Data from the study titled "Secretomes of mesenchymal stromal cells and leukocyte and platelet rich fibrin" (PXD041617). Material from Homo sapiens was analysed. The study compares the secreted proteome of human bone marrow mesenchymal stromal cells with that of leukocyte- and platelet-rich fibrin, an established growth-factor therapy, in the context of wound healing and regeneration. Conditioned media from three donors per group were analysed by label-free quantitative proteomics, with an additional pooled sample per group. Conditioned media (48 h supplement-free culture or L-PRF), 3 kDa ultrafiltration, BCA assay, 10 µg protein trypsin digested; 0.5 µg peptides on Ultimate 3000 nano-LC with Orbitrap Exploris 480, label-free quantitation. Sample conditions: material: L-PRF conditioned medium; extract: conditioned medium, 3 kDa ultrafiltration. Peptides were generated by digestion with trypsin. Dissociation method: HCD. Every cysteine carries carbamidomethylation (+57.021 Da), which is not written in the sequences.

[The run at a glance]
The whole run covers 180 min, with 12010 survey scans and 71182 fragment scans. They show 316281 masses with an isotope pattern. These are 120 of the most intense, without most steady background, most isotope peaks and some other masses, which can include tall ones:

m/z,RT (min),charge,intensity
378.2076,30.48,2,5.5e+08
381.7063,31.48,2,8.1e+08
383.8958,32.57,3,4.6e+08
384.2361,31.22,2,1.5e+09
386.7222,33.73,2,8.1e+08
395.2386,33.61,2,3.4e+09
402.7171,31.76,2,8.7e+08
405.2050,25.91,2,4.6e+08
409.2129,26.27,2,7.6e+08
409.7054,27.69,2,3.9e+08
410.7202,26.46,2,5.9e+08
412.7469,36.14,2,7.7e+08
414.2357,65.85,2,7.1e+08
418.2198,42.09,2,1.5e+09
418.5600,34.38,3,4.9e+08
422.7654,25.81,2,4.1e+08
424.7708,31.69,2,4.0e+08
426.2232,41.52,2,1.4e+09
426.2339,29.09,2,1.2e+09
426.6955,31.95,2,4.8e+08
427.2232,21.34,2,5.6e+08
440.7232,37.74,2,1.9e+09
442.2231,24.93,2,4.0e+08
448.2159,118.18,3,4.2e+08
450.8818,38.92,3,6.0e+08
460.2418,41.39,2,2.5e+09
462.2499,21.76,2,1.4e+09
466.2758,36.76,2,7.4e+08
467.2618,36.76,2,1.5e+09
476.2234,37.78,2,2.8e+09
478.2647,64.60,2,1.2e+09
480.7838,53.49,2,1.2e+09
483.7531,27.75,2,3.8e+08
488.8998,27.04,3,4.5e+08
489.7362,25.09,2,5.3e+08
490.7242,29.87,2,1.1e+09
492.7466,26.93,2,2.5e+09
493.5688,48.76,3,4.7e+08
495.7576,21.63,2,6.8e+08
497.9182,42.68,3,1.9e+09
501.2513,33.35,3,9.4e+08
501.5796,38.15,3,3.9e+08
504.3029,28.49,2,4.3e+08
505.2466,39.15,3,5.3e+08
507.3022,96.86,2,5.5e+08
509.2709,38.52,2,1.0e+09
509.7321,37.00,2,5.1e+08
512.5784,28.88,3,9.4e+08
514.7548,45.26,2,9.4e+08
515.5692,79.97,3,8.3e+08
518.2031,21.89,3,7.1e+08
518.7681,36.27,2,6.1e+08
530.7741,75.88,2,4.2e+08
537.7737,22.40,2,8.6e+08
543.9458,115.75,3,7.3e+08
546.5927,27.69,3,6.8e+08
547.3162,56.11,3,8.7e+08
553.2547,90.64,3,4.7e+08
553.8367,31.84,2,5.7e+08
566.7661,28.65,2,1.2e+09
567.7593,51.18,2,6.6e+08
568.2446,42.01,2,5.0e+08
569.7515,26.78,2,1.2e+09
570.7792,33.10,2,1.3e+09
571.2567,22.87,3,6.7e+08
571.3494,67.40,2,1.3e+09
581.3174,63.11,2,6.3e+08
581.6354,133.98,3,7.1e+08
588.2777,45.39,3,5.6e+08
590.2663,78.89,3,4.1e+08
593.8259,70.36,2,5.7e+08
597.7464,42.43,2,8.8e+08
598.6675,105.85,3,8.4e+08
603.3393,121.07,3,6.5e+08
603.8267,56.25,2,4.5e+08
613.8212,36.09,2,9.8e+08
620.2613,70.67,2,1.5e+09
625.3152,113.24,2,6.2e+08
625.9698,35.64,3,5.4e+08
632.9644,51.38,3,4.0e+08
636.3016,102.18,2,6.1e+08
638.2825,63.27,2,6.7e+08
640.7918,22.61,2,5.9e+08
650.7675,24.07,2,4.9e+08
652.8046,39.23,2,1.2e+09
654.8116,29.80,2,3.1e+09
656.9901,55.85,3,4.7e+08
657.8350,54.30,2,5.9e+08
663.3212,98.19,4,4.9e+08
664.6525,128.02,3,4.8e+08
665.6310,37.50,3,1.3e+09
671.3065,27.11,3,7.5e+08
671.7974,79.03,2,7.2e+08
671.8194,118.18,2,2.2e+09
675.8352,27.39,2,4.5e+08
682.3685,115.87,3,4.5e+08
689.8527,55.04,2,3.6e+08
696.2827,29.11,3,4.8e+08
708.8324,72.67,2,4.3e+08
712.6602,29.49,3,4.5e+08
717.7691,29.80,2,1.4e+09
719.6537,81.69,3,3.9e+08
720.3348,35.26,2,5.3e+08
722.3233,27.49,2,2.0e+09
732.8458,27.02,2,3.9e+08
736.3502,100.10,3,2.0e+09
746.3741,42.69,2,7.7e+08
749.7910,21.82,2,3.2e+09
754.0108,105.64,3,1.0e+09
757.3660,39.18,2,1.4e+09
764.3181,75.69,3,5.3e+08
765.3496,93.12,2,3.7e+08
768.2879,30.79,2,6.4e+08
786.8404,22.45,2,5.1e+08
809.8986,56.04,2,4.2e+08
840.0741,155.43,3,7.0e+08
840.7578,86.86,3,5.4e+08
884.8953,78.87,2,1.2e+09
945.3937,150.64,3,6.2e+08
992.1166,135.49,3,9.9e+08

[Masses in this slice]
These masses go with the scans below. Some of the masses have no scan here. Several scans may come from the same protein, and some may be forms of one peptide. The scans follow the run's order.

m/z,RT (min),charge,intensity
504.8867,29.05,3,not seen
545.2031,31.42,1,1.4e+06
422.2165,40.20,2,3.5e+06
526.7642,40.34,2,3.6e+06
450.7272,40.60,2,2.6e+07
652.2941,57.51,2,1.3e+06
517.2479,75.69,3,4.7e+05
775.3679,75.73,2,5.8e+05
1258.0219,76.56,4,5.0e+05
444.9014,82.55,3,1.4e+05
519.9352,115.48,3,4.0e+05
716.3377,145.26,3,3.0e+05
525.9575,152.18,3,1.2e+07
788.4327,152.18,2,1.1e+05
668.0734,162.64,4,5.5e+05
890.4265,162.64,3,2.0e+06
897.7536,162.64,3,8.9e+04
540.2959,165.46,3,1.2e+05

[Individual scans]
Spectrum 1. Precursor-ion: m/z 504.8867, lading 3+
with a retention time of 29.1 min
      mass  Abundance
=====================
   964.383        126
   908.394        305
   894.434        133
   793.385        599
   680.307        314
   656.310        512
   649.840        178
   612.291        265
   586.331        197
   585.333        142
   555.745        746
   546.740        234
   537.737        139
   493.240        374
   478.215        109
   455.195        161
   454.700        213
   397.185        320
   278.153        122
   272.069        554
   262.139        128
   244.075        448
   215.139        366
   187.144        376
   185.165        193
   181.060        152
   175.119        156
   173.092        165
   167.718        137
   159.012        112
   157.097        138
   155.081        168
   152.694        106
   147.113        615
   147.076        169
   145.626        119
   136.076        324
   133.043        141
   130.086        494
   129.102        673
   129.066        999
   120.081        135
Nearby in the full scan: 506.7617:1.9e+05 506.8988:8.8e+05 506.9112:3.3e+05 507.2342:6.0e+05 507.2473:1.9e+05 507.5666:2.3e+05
Rank 1: ECLTTDHYTGGMK
Match confidence: 99%
Annotated peaks:
- y1-H2O, 129.102
- y1-NH3, 130.086
- Imm-C(cam), 133.043
- Imm-Y, 136.076
- y1, 147.113
- internal LT-CO, 187.144
- internal LT, 215.139
- b2-H2O, 272.069
- y2, 278.153
- y7 2+, 397.185
- y8 2+, 454.700
- y5, 493.240
- y10-H2O 2+, 546.740
- y10 2+, 555.745
- y11 2+, 612.291
- y6, 656.310
- y8, 908.394

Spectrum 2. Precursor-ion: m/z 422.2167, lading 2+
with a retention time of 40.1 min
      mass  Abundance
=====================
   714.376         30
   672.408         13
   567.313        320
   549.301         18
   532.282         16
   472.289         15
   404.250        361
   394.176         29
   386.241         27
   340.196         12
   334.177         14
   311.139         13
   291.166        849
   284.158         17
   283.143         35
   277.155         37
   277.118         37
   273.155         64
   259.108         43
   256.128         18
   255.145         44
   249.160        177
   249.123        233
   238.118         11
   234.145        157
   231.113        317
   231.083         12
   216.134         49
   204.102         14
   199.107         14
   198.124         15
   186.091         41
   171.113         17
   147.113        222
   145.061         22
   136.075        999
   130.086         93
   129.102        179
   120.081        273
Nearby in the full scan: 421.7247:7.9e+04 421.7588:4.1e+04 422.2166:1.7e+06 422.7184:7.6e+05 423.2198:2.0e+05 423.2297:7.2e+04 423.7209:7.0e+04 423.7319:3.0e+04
Rank 1: EFYIGSK
Match confidence: 99%
Annotated peaks:
- Imm-F, 120.081
- y1-H2O, 129.102
- y1-NH3, 130.086
- Imm-Y, 136.075
- internal GS, 145.061
- y1, 147.113
- internal IG, 171.113
- y2-H2O, 216.134
- y2, 234.145
- a2, 249.123
- internal YI-CO, 249.160
- b2-H2O, 259.108
- y3-H2O, 273.155
- b2, 277.118
- internal YI, 277.155
- internal FY-CO, 283.143
- y5 2+, 284.158
- y3, 291.166
- internal FY, 311.139
- internal YIG, 334.177
- y4-H2O, 386.241
- y4, 404.250
- y5-H2O, 549.301
- y5, 567.313
- y6, 714.376

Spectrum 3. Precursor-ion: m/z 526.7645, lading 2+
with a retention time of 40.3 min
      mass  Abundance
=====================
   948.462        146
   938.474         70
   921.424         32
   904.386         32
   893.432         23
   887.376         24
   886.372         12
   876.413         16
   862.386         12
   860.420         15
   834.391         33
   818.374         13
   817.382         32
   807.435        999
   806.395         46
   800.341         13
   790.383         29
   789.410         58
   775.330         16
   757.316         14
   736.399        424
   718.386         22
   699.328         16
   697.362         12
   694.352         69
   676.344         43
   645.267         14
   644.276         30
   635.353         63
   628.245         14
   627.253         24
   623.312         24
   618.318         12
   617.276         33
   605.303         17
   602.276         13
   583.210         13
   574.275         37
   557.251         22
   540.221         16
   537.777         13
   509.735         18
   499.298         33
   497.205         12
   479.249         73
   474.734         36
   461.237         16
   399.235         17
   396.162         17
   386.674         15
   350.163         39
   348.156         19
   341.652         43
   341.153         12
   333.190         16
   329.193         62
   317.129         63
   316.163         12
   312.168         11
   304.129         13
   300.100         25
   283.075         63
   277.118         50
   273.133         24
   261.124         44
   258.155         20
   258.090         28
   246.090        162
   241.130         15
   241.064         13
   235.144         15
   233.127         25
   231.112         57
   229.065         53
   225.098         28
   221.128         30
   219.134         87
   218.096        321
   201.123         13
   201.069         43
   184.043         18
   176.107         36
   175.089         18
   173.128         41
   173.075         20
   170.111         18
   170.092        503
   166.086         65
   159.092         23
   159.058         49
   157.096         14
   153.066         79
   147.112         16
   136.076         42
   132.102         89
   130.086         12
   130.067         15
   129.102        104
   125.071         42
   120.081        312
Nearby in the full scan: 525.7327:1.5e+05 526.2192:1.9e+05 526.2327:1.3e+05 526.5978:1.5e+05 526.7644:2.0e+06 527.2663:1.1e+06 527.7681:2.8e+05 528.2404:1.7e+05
Rank 1: NMATRPYSI
Match confidence: 99%
Annotated peaks:
- y1, 132.102
- Imm-Y, 136.076
- y2-H2O, 201.123
- a2, 218.096
- y2, 219.134
- b2-NH3, 229.065
- internal PY-CO, 233.127
- b2, 246.090
- internal TR, 258.155
- internal PY, 261.124
- b3-NH3, 300.100
- internal MAT, 304.129
- b3, 317.129
- internal ATR, 329.193
- internal PYS, 348.156
- y4-H2O, 461.237
- y4, 479.249
- b5-NH3, 557.251
- b5, 574.275
- y5-NH3, 618.318
- y5, 635.353
- y6-H2O, 718.386
- y6, 736.399
- a7, 806.395
- y7, 807.435
- b7, 834.391
- a8, 893.432
- b8, 921.424
- y8, 938.474

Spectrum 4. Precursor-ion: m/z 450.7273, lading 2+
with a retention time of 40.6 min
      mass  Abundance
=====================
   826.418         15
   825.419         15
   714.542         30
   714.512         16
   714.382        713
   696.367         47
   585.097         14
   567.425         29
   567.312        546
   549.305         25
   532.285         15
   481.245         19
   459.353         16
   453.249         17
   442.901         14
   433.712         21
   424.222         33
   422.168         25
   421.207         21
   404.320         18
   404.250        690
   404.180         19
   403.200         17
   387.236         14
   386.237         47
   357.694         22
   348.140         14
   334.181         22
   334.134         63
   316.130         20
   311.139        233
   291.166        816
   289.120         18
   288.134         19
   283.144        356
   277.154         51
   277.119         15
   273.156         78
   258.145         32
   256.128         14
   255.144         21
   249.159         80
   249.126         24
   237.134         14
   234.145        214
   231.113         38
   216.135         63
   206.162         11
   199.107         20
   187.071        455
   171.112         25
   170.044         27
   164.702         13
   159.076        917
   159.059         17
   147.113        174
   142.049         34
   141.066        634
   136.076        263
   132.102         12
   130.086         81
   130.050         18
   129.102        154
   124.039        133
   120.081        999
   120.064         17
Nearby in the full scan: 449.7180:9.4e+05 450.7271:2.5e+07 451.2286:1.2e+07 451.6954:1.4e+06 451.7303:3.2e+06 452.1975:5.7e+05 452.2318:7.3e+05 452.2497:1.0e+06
Relative to scan 2, this peptide measures about 57.02 Da heavier. Recurring here: scan 2's y1, y2, y3, y4, y5 and y6.
Rank 1: GEFYIGSK
Match confidence: 99%
Annotated peaks:
- Imm-F, 120.081
- y1-H2O, 129.102
- y1-NH3, 130.086
- Imm-Y, 136.076
- y1, 147.113
- a2, 159.076
- internal IG, 171.112
- b2, 187.071
- y2-H2O, 216.135
- y2, 234.145
- internal YI-CO, 249.159
- internal IGS, 258.145
- y3-H2O, 273.156
- internal EF, 277.119
- internal YI, 277.154
- internal FY-CO, 283.144
- y3, 291.166
- internal FY, 311.139
- b3-H2O, 316.130
- y6 2+, 357.694
- y4-H2O, 386.237
- y4, 404.250
- internal YIGS, 421.207
- internal FYI, 424.222
- internal FYIG, 481.245
- y5-H2O, 549.305
- y5, 567.312
- y6-H2O, 696.367
- y6, 714.382
- y7-H2O, 825.419
- y7-H2O isotope, 826.418

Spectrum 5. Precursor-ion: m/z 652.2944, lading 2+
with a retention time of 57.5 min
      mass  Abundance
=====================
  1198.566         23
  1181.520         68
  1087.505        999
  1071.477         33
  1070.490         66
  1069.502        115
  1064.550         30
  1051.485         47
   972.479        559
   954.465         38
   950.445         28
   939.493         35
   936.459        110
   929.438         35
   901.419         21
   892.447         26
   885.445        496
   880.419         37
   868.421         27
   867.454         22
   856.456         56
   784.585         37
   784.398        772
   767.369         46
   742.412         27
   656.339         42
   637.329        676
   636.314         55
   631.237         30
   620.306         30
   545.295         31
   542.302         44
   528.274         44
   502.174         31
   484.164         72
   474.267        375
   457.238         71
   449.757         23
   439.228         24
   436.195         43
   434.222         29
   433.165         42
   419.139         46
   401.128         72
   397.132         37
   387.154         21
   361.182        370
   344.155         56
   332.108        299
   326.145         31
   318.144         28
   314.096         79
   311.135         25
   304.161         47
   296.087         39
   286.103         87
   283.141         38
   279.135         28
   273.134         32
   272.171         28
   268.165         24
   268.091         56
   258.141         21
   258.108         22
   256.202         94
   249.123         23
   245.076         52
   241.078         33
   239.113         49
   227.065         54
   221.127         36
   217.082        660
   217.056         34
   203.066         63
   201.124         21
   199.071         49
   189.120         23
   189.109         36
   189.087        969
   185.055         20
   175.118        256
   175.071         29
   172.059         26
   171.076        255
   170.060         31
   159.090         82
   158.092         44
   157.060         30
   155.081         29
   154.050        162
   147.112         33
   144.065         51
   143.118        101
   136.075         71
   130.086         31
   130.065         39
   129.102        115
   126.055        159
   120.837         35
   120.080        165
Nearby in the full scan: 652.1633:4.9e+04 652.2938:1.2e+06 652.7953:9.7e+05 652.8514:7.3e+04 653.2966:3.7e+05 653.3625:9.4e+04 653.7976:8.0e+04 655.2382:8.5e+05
Rank 1: SEDSTFYLGER
Match confidence: 99%
Annotated peaks:
- Imm-F, 120.080
- Imm-Y, 136.075
- y1-NH3, 158.092
- internal DS-CO, 175.071
- y1, 175.118
- internal DS-H2O, 185.055
- a2, 189.087
- b2-H2O, 199.071
- internal DS, 203.066
- b2, 217.082
- internal TF-CO, 221.127
- internal ED-H2O, 227.065
- internal ED, 245.076
- internal TF, 249.123
- y2, 304.161
- b3-H2O, 314.096
- b3, 332.108
- y3-NH3, 344.155
- y3, 361.182
- b4-H2O, 401.128
- b4, 419.139
- y7-H2O 2+, 434.222
- y4-NH3, 457.238
- y4, 474.267
- b5-H2O, 502.174
- y5-NH3, 620.306
- y5, 637.329
- y6-NH3, 767.369
- y6, 784.398
- y7-NH3, 868.421
- y7, 885.445
- y8-H2O, 954.465
- y8, 972.479
- y9-H2O, 1069.502
- y9, 1087.505

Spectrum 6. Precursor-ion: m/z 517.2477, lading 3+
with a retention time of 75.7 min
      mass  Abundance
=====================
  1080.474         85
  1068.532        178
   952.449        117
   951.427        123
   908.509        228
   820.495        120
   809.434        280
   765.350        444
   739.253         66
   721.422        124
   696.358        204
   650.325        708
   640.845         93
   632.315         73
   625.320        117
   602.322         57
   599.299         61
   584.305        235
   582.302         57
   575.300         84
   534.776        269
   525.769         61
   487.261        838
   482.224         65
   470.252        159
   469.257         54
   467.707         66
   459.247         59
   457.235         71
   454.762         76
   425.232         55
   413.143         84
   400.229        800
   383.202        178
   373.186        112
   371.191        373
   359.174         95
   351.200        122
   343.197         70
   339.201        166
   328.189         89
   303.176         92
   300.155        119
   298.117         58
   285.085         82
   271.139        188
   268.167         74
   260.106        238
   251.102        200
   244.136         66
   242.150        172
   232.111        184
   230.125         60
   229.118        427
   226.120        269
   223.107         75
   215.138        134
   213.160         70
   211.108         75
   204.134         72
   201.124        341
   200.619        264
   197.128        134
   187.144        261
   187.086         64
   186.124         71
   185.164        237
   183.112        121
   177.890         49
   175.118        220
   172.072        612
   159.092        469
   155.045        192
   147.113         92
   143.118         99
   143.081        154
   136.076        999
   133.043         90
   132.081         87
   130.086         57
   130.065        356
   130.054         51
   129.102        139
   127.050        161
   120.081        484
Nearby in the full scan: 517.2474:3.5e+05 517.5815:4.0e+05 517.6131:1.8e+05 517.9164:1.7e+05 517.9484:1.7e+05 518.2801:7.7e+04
Rank 1: AAVEVEWDYSPQR
Match confidence: 99%
Annotated peaks:
- Imm-Y, 136.076
- b2, 143.081
- Imm-W, 159.092
- y1, 175.118
- y3 2+, 200.619
- internal VE-CO, 201.124
- internal VE-H2O, 211.108
- internal YS-CO, 223.107
- internal PQ, 226.120
- internal VE, 229.118
- b3, 242.150
- y4 2+, 244.136
- internal YS, 251.102
- internal AVE, 300.155
- y2, 303.176
- a4, 343.197
- b4, 371.191
- y3-NH3, 383.202
- y3, 400.229
- y7-NH3 2+, 467.707
- y4, 487.261
- b6, 599.299
- y5-H2O, 632.315
- y5, 650.325
- y6, 765.350
- y7, 951.427
- y8, 1080.474

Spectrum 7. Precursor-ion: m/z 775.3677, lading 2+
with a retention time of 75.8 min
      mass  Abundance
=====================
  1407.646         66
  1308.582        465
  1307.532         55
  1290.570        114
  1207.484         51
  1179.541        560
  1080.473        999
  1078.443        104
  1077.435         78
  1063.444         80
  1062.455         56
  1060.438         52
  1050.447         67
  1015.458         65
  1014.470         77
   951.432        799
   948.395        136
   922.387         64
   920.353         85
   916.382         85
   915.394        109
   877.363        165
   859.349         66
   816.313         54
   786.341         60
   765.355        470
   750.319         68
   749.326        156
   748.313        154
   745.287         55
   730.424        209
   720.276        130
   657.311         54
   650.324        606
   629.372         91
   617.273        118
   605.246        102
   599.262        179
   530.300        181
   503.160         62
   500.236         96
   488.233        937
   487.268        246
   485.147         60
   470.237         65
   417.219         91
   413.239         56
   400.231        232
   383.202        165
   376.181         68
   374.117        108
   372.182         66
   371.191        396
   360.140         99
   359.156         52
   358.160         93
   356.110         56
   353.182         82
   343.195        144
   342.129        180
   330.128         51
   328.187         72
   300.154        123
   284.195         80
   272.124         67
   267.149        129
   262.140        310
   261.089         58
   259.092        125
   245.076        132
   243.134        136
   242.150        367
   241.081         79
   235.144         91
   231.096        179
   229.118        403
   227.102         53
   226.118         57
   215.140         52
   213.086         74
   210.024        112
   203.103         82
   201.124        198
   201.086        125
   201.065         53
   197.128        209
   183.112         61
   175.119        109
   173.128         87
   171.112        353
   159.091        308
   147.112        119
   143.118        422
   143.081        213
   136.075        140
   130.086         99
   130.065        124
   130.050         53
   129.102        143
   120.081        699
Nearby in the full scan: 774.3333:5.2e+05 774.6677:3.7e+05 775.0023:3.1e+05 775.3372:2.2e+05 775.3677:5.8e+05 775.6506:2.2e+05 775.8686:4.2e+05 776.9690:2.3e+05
The same neutral mass as scan 6, at another charge and at about the same time. Recurring here: that scan's b3, b4, y1, y3, y5, y6, y7 and y8.
Rank 1: AAVEVEWDYSPQR
Match confidence: 99%
Annotated peaks:
- Imm-Y, 136.075
- b2, 143.081
- Imm-W, 159.091
- y1, 175.119
- b3, 242.150
- internal AVE, 300.154
- internal VEV, 328.187
- a4, 343.195
- b4-H2O, 353.182
- internal EVE, 358.160
- b4, 371.191
- y3-NH3, 383.202
- y3, 400.231
- y4-NH3, 470.237
- y5, 650.324
- y6, 765.355
- y7, 951.432
- y8-H2O, 1062.455
- y8-NH3, 1063.444
- y8, 1080.473
- y9, 1179.541
- y10-H2O, 1290.570
- y10, 1308.582
- y11, 1407.646

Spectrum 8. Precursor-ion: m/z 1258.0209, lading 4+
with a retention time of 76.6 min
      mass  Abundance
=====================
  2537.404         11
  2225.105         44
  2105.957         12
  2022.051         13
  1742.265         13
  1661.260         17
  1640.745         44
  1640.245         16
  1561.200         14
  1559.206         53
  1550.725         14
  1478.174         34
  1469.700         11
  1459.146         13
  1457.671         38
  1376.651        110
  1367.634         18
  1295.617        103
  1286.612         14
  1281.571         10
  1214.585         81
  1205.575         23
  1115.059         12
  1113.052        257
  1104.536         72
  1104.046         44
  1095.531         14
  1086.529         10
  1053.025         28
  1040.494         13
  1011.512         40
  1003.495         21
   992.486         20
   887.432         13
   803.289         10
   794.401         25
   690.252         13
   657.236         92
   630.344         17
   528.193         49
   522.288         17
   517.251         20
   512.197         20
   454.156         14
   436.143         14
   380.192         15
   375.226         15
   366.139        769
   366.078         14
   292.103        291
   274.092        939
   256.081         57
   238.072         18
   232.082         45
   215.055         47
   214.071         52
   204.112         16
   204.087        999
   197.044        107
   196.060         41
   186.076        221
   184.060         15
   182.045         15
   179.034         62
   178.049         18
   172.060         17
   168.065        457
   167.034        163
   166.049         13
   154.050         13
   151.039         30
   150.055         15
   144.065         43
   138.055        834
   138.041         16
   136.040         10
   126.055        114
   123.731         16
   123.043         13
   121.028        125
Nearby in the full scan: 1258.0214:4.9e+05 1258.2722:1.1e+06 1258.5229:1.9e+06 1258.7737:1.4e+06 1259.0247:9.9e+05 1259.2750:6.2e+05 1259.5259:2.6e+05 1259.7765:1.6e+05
Rank 1: ELHHLQEQN[Glycan:HexNAc5Hex6Fuc1NeuAc3]VSNAFLDK
Match confidence: 90%
Annotated peaks:
- oxonium HexNAc fragment, 138.055
- oxonium HexNAc fragment, 144.065
- oxonium HexNAc-2H2O, 168.065
- oxonium HexNAc-H2O, 186.076
- oxonium HexNAc, 204.087
- oxonium NeuAc-H2O, 274.092
- oxonium NeuAc, 292.103
- oxonium HexHexNAc, 366.139
- y3, 375.226
- b3, 380.192
- oxonium HexHexNAcFuc, 512.197
- b4, 517.251
- y4, 522.288
- oxonium Hex2HexNAc, 528.193
- b5, 630.344
- oxonium HexHexNAcNeuAc, 657.236
- y7, 794.401
- b7, 887.432
- Y0 2+, 1011.512
- Y1 2+, 1113.052
- Y2 2+, 1214.585
- Y3 2+, 1295.617
- Y4 2+, 1376.651
- Y5 2+, 1457.671
- Y1, 2225.105

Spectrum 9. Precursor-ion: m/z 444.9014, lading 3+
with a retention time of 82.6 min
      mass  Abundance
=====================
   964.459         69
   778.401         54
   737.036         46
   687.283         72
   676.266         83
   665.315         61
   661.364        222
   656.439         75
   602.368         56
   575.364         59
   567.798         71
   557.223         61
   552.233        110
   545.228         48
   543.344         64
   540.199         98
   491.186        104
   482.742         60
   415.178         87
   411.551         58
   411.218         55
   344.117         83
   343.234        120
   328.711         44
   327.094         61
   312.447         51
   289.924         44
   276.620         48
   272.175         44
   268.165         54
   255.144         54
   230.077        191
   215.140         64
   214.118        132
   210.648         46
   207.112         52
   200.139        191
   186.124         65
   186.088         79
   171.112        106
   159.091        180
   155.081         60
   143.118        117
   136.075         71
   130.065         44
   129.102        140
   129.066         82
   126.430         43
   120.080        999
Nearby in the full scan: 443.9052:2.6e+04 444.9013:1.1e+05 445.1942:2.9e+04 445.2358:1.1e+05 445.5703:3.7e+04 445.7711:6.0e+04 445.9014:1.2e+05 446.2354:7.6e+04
Rank 1: TPGIWLLHCHV
Match confidence: 98%
Annotated peaks:
- Imm-W, 159.091
- a2, 171.112
- y2, 255.144
- y4 2+, 276.620
- y10 3+, 411.218
- y10 3+ isotope, 411.551
- y3, 415.178
- y7 2+, 482.742
- y4, 552.233
- y9 2+, 567.798
- y5, 665.315
- y6, 778.401

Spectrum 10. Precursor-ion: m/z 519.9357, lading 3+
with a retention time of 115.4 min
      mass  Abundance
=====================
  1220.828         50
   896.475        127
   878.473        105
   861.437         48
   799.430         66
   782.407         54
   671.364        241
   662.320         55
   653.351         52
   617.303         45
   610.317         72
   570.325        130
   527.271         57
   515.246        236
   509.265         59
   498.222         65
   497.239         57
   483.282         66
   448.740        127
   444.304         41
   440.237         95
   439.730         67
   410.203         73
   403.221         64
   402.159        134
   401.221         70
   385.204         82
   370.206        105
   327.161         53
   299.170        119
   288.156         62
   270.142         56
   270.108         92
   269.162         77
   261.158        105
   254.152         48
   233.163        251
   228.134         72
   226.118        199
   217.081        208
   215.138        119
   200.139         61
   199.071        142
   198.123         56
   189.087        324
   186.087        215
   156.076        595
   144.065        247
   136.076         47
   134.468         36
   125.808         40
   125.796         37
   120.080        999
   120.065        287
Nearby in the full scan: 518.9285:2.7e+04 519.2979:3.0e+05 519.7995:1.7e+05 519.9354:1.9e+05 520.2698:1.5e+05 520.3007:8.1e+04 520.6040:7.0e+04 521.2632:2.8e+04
Rank 1: DTANLFPQTSLTLH
Match confidence: 99%
Annotated peaks:
- Imm-F, 120.080
- y1, 156.076
- internal AN, 186.087
- a2, 189.087
- internal PQ-CO, 198.123
- b2-H2O, 199.071
- internal NL-CO, 200.139
- internal LT, 215.138
- b2, 217.081
- internal PQ, 226.118
- internal NL, 228.134
- internal LF-CO, 233.163
- internal LF, 261.158
- y2, 269.162
- b3-H2O, 270.108
- internal ANL, 299.170
- y3, 370.206
- b4, 402.159
- y8-NH3 2+, 440.237
- y8 2+, 448.740
- b5-H2O, 497.239
- b5-NH3, 498.222
- b5, 515.246
- y5, 570.325
- y6-H2O, 653.351
- b6, 662.320
- y6, 671.364
- y7-NH3, 782.407
- y7, 799.430
- y8-H2O, 878.473
- y8, 896.475

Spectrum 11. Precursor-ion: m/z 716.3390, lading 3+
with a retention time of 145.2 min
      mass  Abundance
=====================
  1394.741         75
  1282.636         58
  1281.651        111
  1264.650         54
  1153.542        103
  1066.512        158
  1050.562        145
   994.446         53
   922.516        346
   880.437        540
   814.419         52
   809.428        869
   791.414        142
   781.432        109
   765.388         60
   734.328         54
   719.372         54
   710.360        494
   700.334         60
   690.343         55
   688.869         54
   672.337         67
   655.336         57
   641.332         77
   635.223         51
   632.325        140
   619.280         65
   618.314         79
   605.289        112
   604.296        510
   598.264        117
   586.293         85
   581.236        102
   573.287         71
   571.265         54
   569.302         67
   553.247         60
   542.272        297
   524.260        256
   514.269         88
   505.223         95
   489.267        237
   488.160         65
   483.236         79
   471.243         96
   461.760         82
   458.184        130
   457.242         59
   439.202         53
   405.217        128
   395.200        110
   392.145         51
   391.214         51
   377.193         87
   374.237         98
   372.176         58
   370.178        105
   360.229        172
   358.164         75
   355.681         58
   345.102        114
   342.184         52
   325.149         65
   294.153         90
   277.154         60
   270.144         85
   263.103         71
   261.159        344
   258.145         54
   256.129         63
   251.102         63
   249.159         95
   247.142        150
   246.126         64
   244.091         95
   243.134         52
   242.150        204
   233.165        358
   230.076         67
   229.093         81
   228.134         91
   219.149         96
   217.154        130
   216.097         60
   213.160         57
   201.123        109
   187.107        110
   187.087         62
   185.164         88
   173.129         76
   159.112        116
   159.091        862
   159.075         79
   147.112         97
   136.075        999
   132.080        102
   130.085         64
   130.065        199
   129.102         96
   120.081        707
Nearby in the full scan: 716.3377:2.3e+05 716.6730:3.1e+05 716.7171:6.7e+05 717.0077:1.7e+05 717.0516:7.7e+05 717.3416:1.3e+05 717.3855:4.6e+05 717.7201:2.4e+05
Rank 1: FLVFDENESWYLDDNIK
Match confidence: 99%
Annotated peaks:
- Imm-F, 120.081
- y1-H2O, 129.102
- y1-NH3, 130.085
- Imm-Y, 136.075
- y1, 147.112
- Imm-W, 159.091
- a2, 233.165
- b2, 261.159
- internal DDN, 345.102
- b3, 360.229
- y3, 374.237
- internal FDE, 392.145
- internal LDDN, 458.184
- internal DENE, 488.160
- y4, 489.267
- y5-H2O, 586.293
- y5, 604.296
- y7, 880.437
- b8, 994.446
- y8, 1066.512
- y9, 1153.542

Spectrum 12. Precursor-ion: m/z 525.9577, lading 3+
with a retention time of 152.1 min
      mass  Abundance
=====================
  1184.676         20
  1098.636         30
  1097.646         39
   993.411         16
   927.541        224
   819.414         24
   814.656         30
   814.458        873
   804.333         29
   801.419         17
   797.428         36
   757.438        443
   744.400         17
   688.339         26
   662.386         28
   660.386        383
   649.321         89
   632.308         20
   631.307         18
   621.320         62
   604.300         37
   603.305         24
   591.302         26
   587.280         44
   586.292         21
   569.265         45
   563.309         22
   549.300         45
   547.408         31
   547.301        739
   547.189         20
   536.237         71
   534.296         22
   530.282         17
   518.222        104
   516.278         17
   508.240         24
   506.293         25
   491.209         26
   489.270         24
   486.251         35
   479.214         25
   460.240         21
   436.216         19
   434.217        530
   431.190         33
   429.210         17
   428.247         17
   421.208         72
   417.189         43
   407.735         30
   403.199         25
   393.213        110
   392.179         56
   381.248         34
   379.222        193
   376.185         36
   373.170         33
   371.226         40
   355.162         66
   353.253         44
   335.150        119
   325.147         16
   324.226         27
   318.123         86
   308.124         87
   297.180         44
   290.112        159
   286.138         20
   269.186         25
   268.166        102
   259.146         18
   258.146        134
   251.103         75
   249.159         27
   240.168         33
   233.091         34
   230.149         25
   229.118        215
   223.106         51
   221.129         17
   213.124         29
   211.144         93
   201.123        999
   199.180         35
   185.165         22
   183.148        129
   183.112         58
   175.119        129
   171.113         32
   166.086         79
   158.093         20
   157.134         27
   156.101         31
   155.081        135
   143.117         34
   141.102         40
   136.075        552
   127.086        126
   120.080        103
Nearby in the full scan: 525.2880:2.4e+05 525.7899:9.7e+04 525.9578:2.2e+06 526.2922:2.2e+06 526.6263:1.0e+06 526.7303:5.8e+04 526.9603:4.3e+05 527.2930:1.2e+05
Rank 1: DLYSGLIGPLIVCR
Match confidence: 99%
Annotated peaks:
- internal GP-CO, 127.086
- Imm-Y, 136.075
- internal GL-CO, 143.117
- internal GP, 155.081
- y1-NH3, 158.093
- internal GL, 171.113
- y1, 175.119
- internal PL-CO, 183.148
- a2, 201.123
- internal PL, 211.144
- internal YS-CO, 223.106
- b2, 229.118
- internal YS-H2O, 233.091
- internal YS, 251.103
- internal SGL, 258.146
- internal IGP, 268.166
- internal YSG-H2O, 290.112
- internal YSG, 308.124
- y2-NH3, 318.123
- internal PLI, 324.226
- y2, 335.150
- internal SGLI, 371.226
- y6 2+, 379.222
- internal LIGP, 381.248
- b3, 392.179
- y7 2+, 407.735
- y3-NH3, 417.189
- internal LYSG, 421.208
- y3, 434.217
- b4, 479.214
- a5, 508.240
- b5-H2O, 518.222
- b5, 536.237
- y4, 547.301
- a6, 621.320
- b6-H2O, 631.307
- b6, 649.321
- y5, 660.386
- b7-H2O, 744.400
- y6, 757.438
- y7-NH3, 797.428
- b8-H2O, 801.419
- y7, 814.458
- b8, 819.414
- y8, 927.541
- y10, 1097.646
- y11, 1184.676

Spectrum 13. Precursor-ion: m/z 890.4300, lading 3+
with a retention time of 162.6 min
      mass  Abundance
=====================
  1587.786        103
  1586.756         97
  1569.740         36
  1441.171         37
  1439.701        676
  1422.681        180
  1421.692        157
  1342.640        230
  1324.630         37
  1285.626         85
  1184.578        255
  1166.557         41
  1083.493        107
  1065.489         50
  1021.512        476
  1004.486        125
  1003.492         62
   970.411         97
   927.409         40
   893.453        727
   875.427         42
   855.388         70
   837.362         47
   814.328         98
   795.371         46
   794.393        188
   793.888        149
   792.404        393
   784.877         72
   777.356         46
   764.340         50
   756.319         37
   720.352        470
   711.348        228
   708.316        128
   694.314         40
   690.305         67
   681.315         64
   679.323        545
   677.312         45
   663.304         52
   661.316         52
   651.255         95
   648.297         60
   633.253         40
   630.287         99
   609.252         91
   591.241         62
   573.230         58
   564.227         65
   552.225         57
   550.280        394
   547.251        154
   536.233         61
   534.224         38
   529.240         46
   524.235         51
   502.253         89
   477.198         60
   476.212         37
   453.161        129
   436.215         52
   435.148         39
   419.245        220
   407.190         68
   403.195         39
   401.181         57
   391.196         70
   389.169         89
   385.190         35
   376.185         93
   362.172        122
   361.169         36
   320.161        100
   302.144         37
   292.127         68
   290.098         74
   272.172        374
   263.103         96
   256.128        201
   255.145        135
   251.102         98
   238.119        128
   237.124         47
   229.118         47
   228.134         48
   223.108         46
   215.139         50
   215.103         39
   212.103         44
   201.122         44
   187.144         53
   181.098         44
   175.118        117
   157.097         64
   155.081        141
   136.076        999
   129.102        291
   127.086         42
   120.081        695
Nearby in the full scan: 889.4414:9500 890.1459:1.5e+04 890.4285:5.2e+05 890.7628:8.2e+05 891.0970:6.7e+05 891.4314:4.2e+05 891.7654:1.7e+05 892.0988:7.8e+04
Rank 1: GVYSSDVFDIFPGTYQTLEMFPR
Match confidence: 90%
Annotated peaks:
- Imm-F, 120.081
- internal PG-CO, 127.086
- a2, 129.102
- Imm-Y, 136.076
- internal PG, 155.081
- b2, 157.097
- y1, 175.118
- internal TL-CO, 187.144
- internal DI-CO, 201.122
- internal DV, 215.103
- internal TL, 215.139
- internal YS-CO, 223.108
- internal DI, 229.118
- internal PGT-H2O, 238.119
- internal YS, 251.102
- y2-NH3, 255.145
- internal PGT, 256.128
- internal FD, 263.103
- y2, 272.172
- internal SSD, 290.098
- internal YQ, 292.127
- b3, 320.161
- internal DVF, 362.172
- internal FDI, 376.185
- internal SSDV, 389.169
- internal FPGT, 403.195
- b4, 407.190
- y3, 419.245
- internal YSSD, 453.161
- b5-H2O, 476.212
- internal DVFD, 477.198
- y8-H2O 2+, 502.253
- internal PGTYQ, 547.251
- y4, 550.280
- b6-H2O, 591.241
- b6, 609.252
- internal PGTYQT, 648.297
- y5-H2O, 661.316
- y11-NH3 2+, 663.304
- y5, 679.323
- b7-H2O, 690.305
- b7, 708.316
- y12-H2O 2+, 711.348
- y12 2+, 720.352
- y13-H2O 2+, 784.877
- y6, 792.404
- y13 2+, 793.888
- y13 2+ isotope, 794.393
- b8, 855.388
- y7, 893.453
- b9, 970.411
- y8-H2O, 1003.492
- y8-NH3, 1004.486
- y8, 1021.512
- b10-H2O, 1065.489
- b10, 1083.493
- y9-H2O, 1166.557
- y9, 1184.578
- y10, 1285.626
- y11-H2O, 1324.630
- y11, 1342.640
- y12-H2O, 1421.692
- y12-NH3, 1422.681
- y12, 1439.701
- y13-NH3, 1569.740
- y13, 1586.756

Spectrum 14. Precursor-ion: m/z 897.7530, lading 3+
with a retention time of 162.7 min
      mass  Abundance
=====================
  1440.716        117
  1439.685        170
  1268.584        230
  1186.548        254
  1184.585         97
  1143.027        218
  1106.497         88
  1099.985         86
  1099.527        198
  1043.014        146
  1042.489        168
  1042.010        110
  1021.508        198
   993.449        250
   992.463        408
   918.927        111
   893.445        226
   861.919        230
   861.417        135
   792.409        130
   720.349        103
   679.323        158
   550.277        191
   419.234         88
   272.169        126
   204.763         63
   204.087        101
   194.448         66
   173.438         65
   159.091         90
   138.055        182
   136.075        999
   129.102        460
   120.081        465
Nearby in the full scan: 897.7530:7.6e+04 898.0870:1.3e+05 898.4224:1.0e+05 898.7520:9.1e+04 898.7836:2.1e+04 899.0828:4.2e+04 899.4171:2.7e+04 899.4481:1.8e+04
Against scan 13, this peptide measures about 21.97 Da heavier. Recurring here: that scan's y4, y5, y6, y7, y8, y9, y12 and y12 2+.
Rank 1: GVYSSDVFDIFPGTYQTLEMFPR with a sodium ion in place of a proton (+21.982 Da) (unlocalised)
Match confidence: 90%
Annotated peaks:
- Imm-F, 120.081
- a2, 129.102
- Imm-Y, 136.075
- y2, 272.169
- y3, 419.234
- y4, 550.277
- y5, 679.323
- y12 2+, 720.349
- y6, 792.409
- y7, 893.445
- y15 2+, 918.927
- y16 2+, 992.463
- y8, 1021.508
- y17 2+, 1042.010
- y18 2+, 1099.527
- y19 2+, 1143.027
- y9, 1184.585
- y20 2+, 1186.548
- y10-NH3, 1268.584
- y12, 1439.685

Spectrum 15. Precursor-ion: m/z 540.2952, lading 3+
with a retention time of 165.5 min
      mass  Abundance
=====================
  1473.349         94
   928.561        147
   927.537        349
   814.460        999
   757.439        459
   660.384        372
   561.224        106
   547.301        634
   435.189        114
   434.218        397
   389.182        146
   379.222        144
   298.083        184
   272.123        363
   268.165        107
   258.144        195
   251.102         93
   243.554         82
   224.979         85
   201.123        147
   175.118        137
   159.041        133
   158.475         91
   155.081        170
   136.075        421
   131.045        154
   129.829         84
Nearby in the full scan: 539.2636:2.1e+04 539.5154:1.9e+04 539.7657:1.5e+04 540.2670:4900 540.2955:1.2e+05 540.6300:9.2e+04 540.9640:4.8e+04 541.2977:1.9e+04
Compared with scan 12, the neutral mass is about 43.01 Da heavier. The peaks in common include that scan's y1, y3, y4, y5, y6, y6 2+, y7 and y8. Moved by the same mass: scan 12's b2 to 272.123, b3 to 435.189.
Rank 1: [Carbamyl]-DLYSGLIGPLIVCR
Match confidence: 90%
Annotated peaks:
- a1, 131.045
- Imm-Y, 136.075
- internal GP, 155.081
- b1, 159.041
- y1, 175.118
- internal YS, 251.102
- internal SGL, 258.144
- internal IGP, 268.165
- b2, 272.123
- y6 2+, 379.222
- y3, 434.218
- b3, 435.189
- y4, 547.301
- b5-H2O, 561.224
- y5, 660.384
- y6, 757.439
- y7, 814.460
- y8, 927.537

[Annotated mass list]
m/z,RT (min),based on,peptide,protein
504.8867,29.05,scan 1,ECLTTDHYTGGMK,CP
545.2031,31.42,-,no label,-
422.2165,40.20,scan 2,EFYIGSK,CP
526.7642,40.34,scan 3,NMATRPYSI,CP
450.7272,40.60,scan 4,GEFYIGSK,CP
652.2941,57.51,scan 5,SEDSTFYLGER,CP
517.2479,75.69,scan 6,AAVEVEWDYSPQR,CP
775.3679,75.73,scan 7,AAVEVEWDYSPQR,CP
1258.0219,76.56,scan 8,ELHHLQEQN[Glycan:HexNAc5Hex6Fuc1NeuAc3]VSNAFLDK,CP
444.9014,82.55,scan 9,TPGIWLLHCHV,CP
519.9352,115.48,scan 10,DTANLFPQTSLTLH,CP
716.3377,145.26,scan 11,FLVFDENESWYLDDNIK,CP
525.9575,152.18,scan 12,DLYSGLIGPLIVCR,CP
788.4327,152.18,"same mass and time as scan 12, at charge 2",DLYSGLIGPLIVCR,CP
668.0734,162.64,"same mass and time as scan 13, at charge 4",GVYSSDVFDIFPGTYQTLEMFPR,CP
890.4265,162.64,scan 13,GVYSSDVFDIFPGTYQTLEMFPR,CP
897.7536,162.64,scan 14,GVYSSDVFDIFPGTYQTLEMFPR + a sodium ion in place of a proton (+21.982 Da) (site open),CP
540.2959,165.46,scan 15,[Carbamyl]-DLYSGLIGPLIVCR,CP

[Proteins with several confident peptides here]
- Scans 1, 2, 3, 4, 5, 6, 7, 8, 9, 10, 11, 12, 13, 14 and 15: 12 peptides of Ceruloplasmin (CP, P00450). These scans cover residues 673-686, 698-710, 722-732, 737-749, 754-778, 826-834, 888-901, 920-936 and 1009-1042 of its 1065 residues.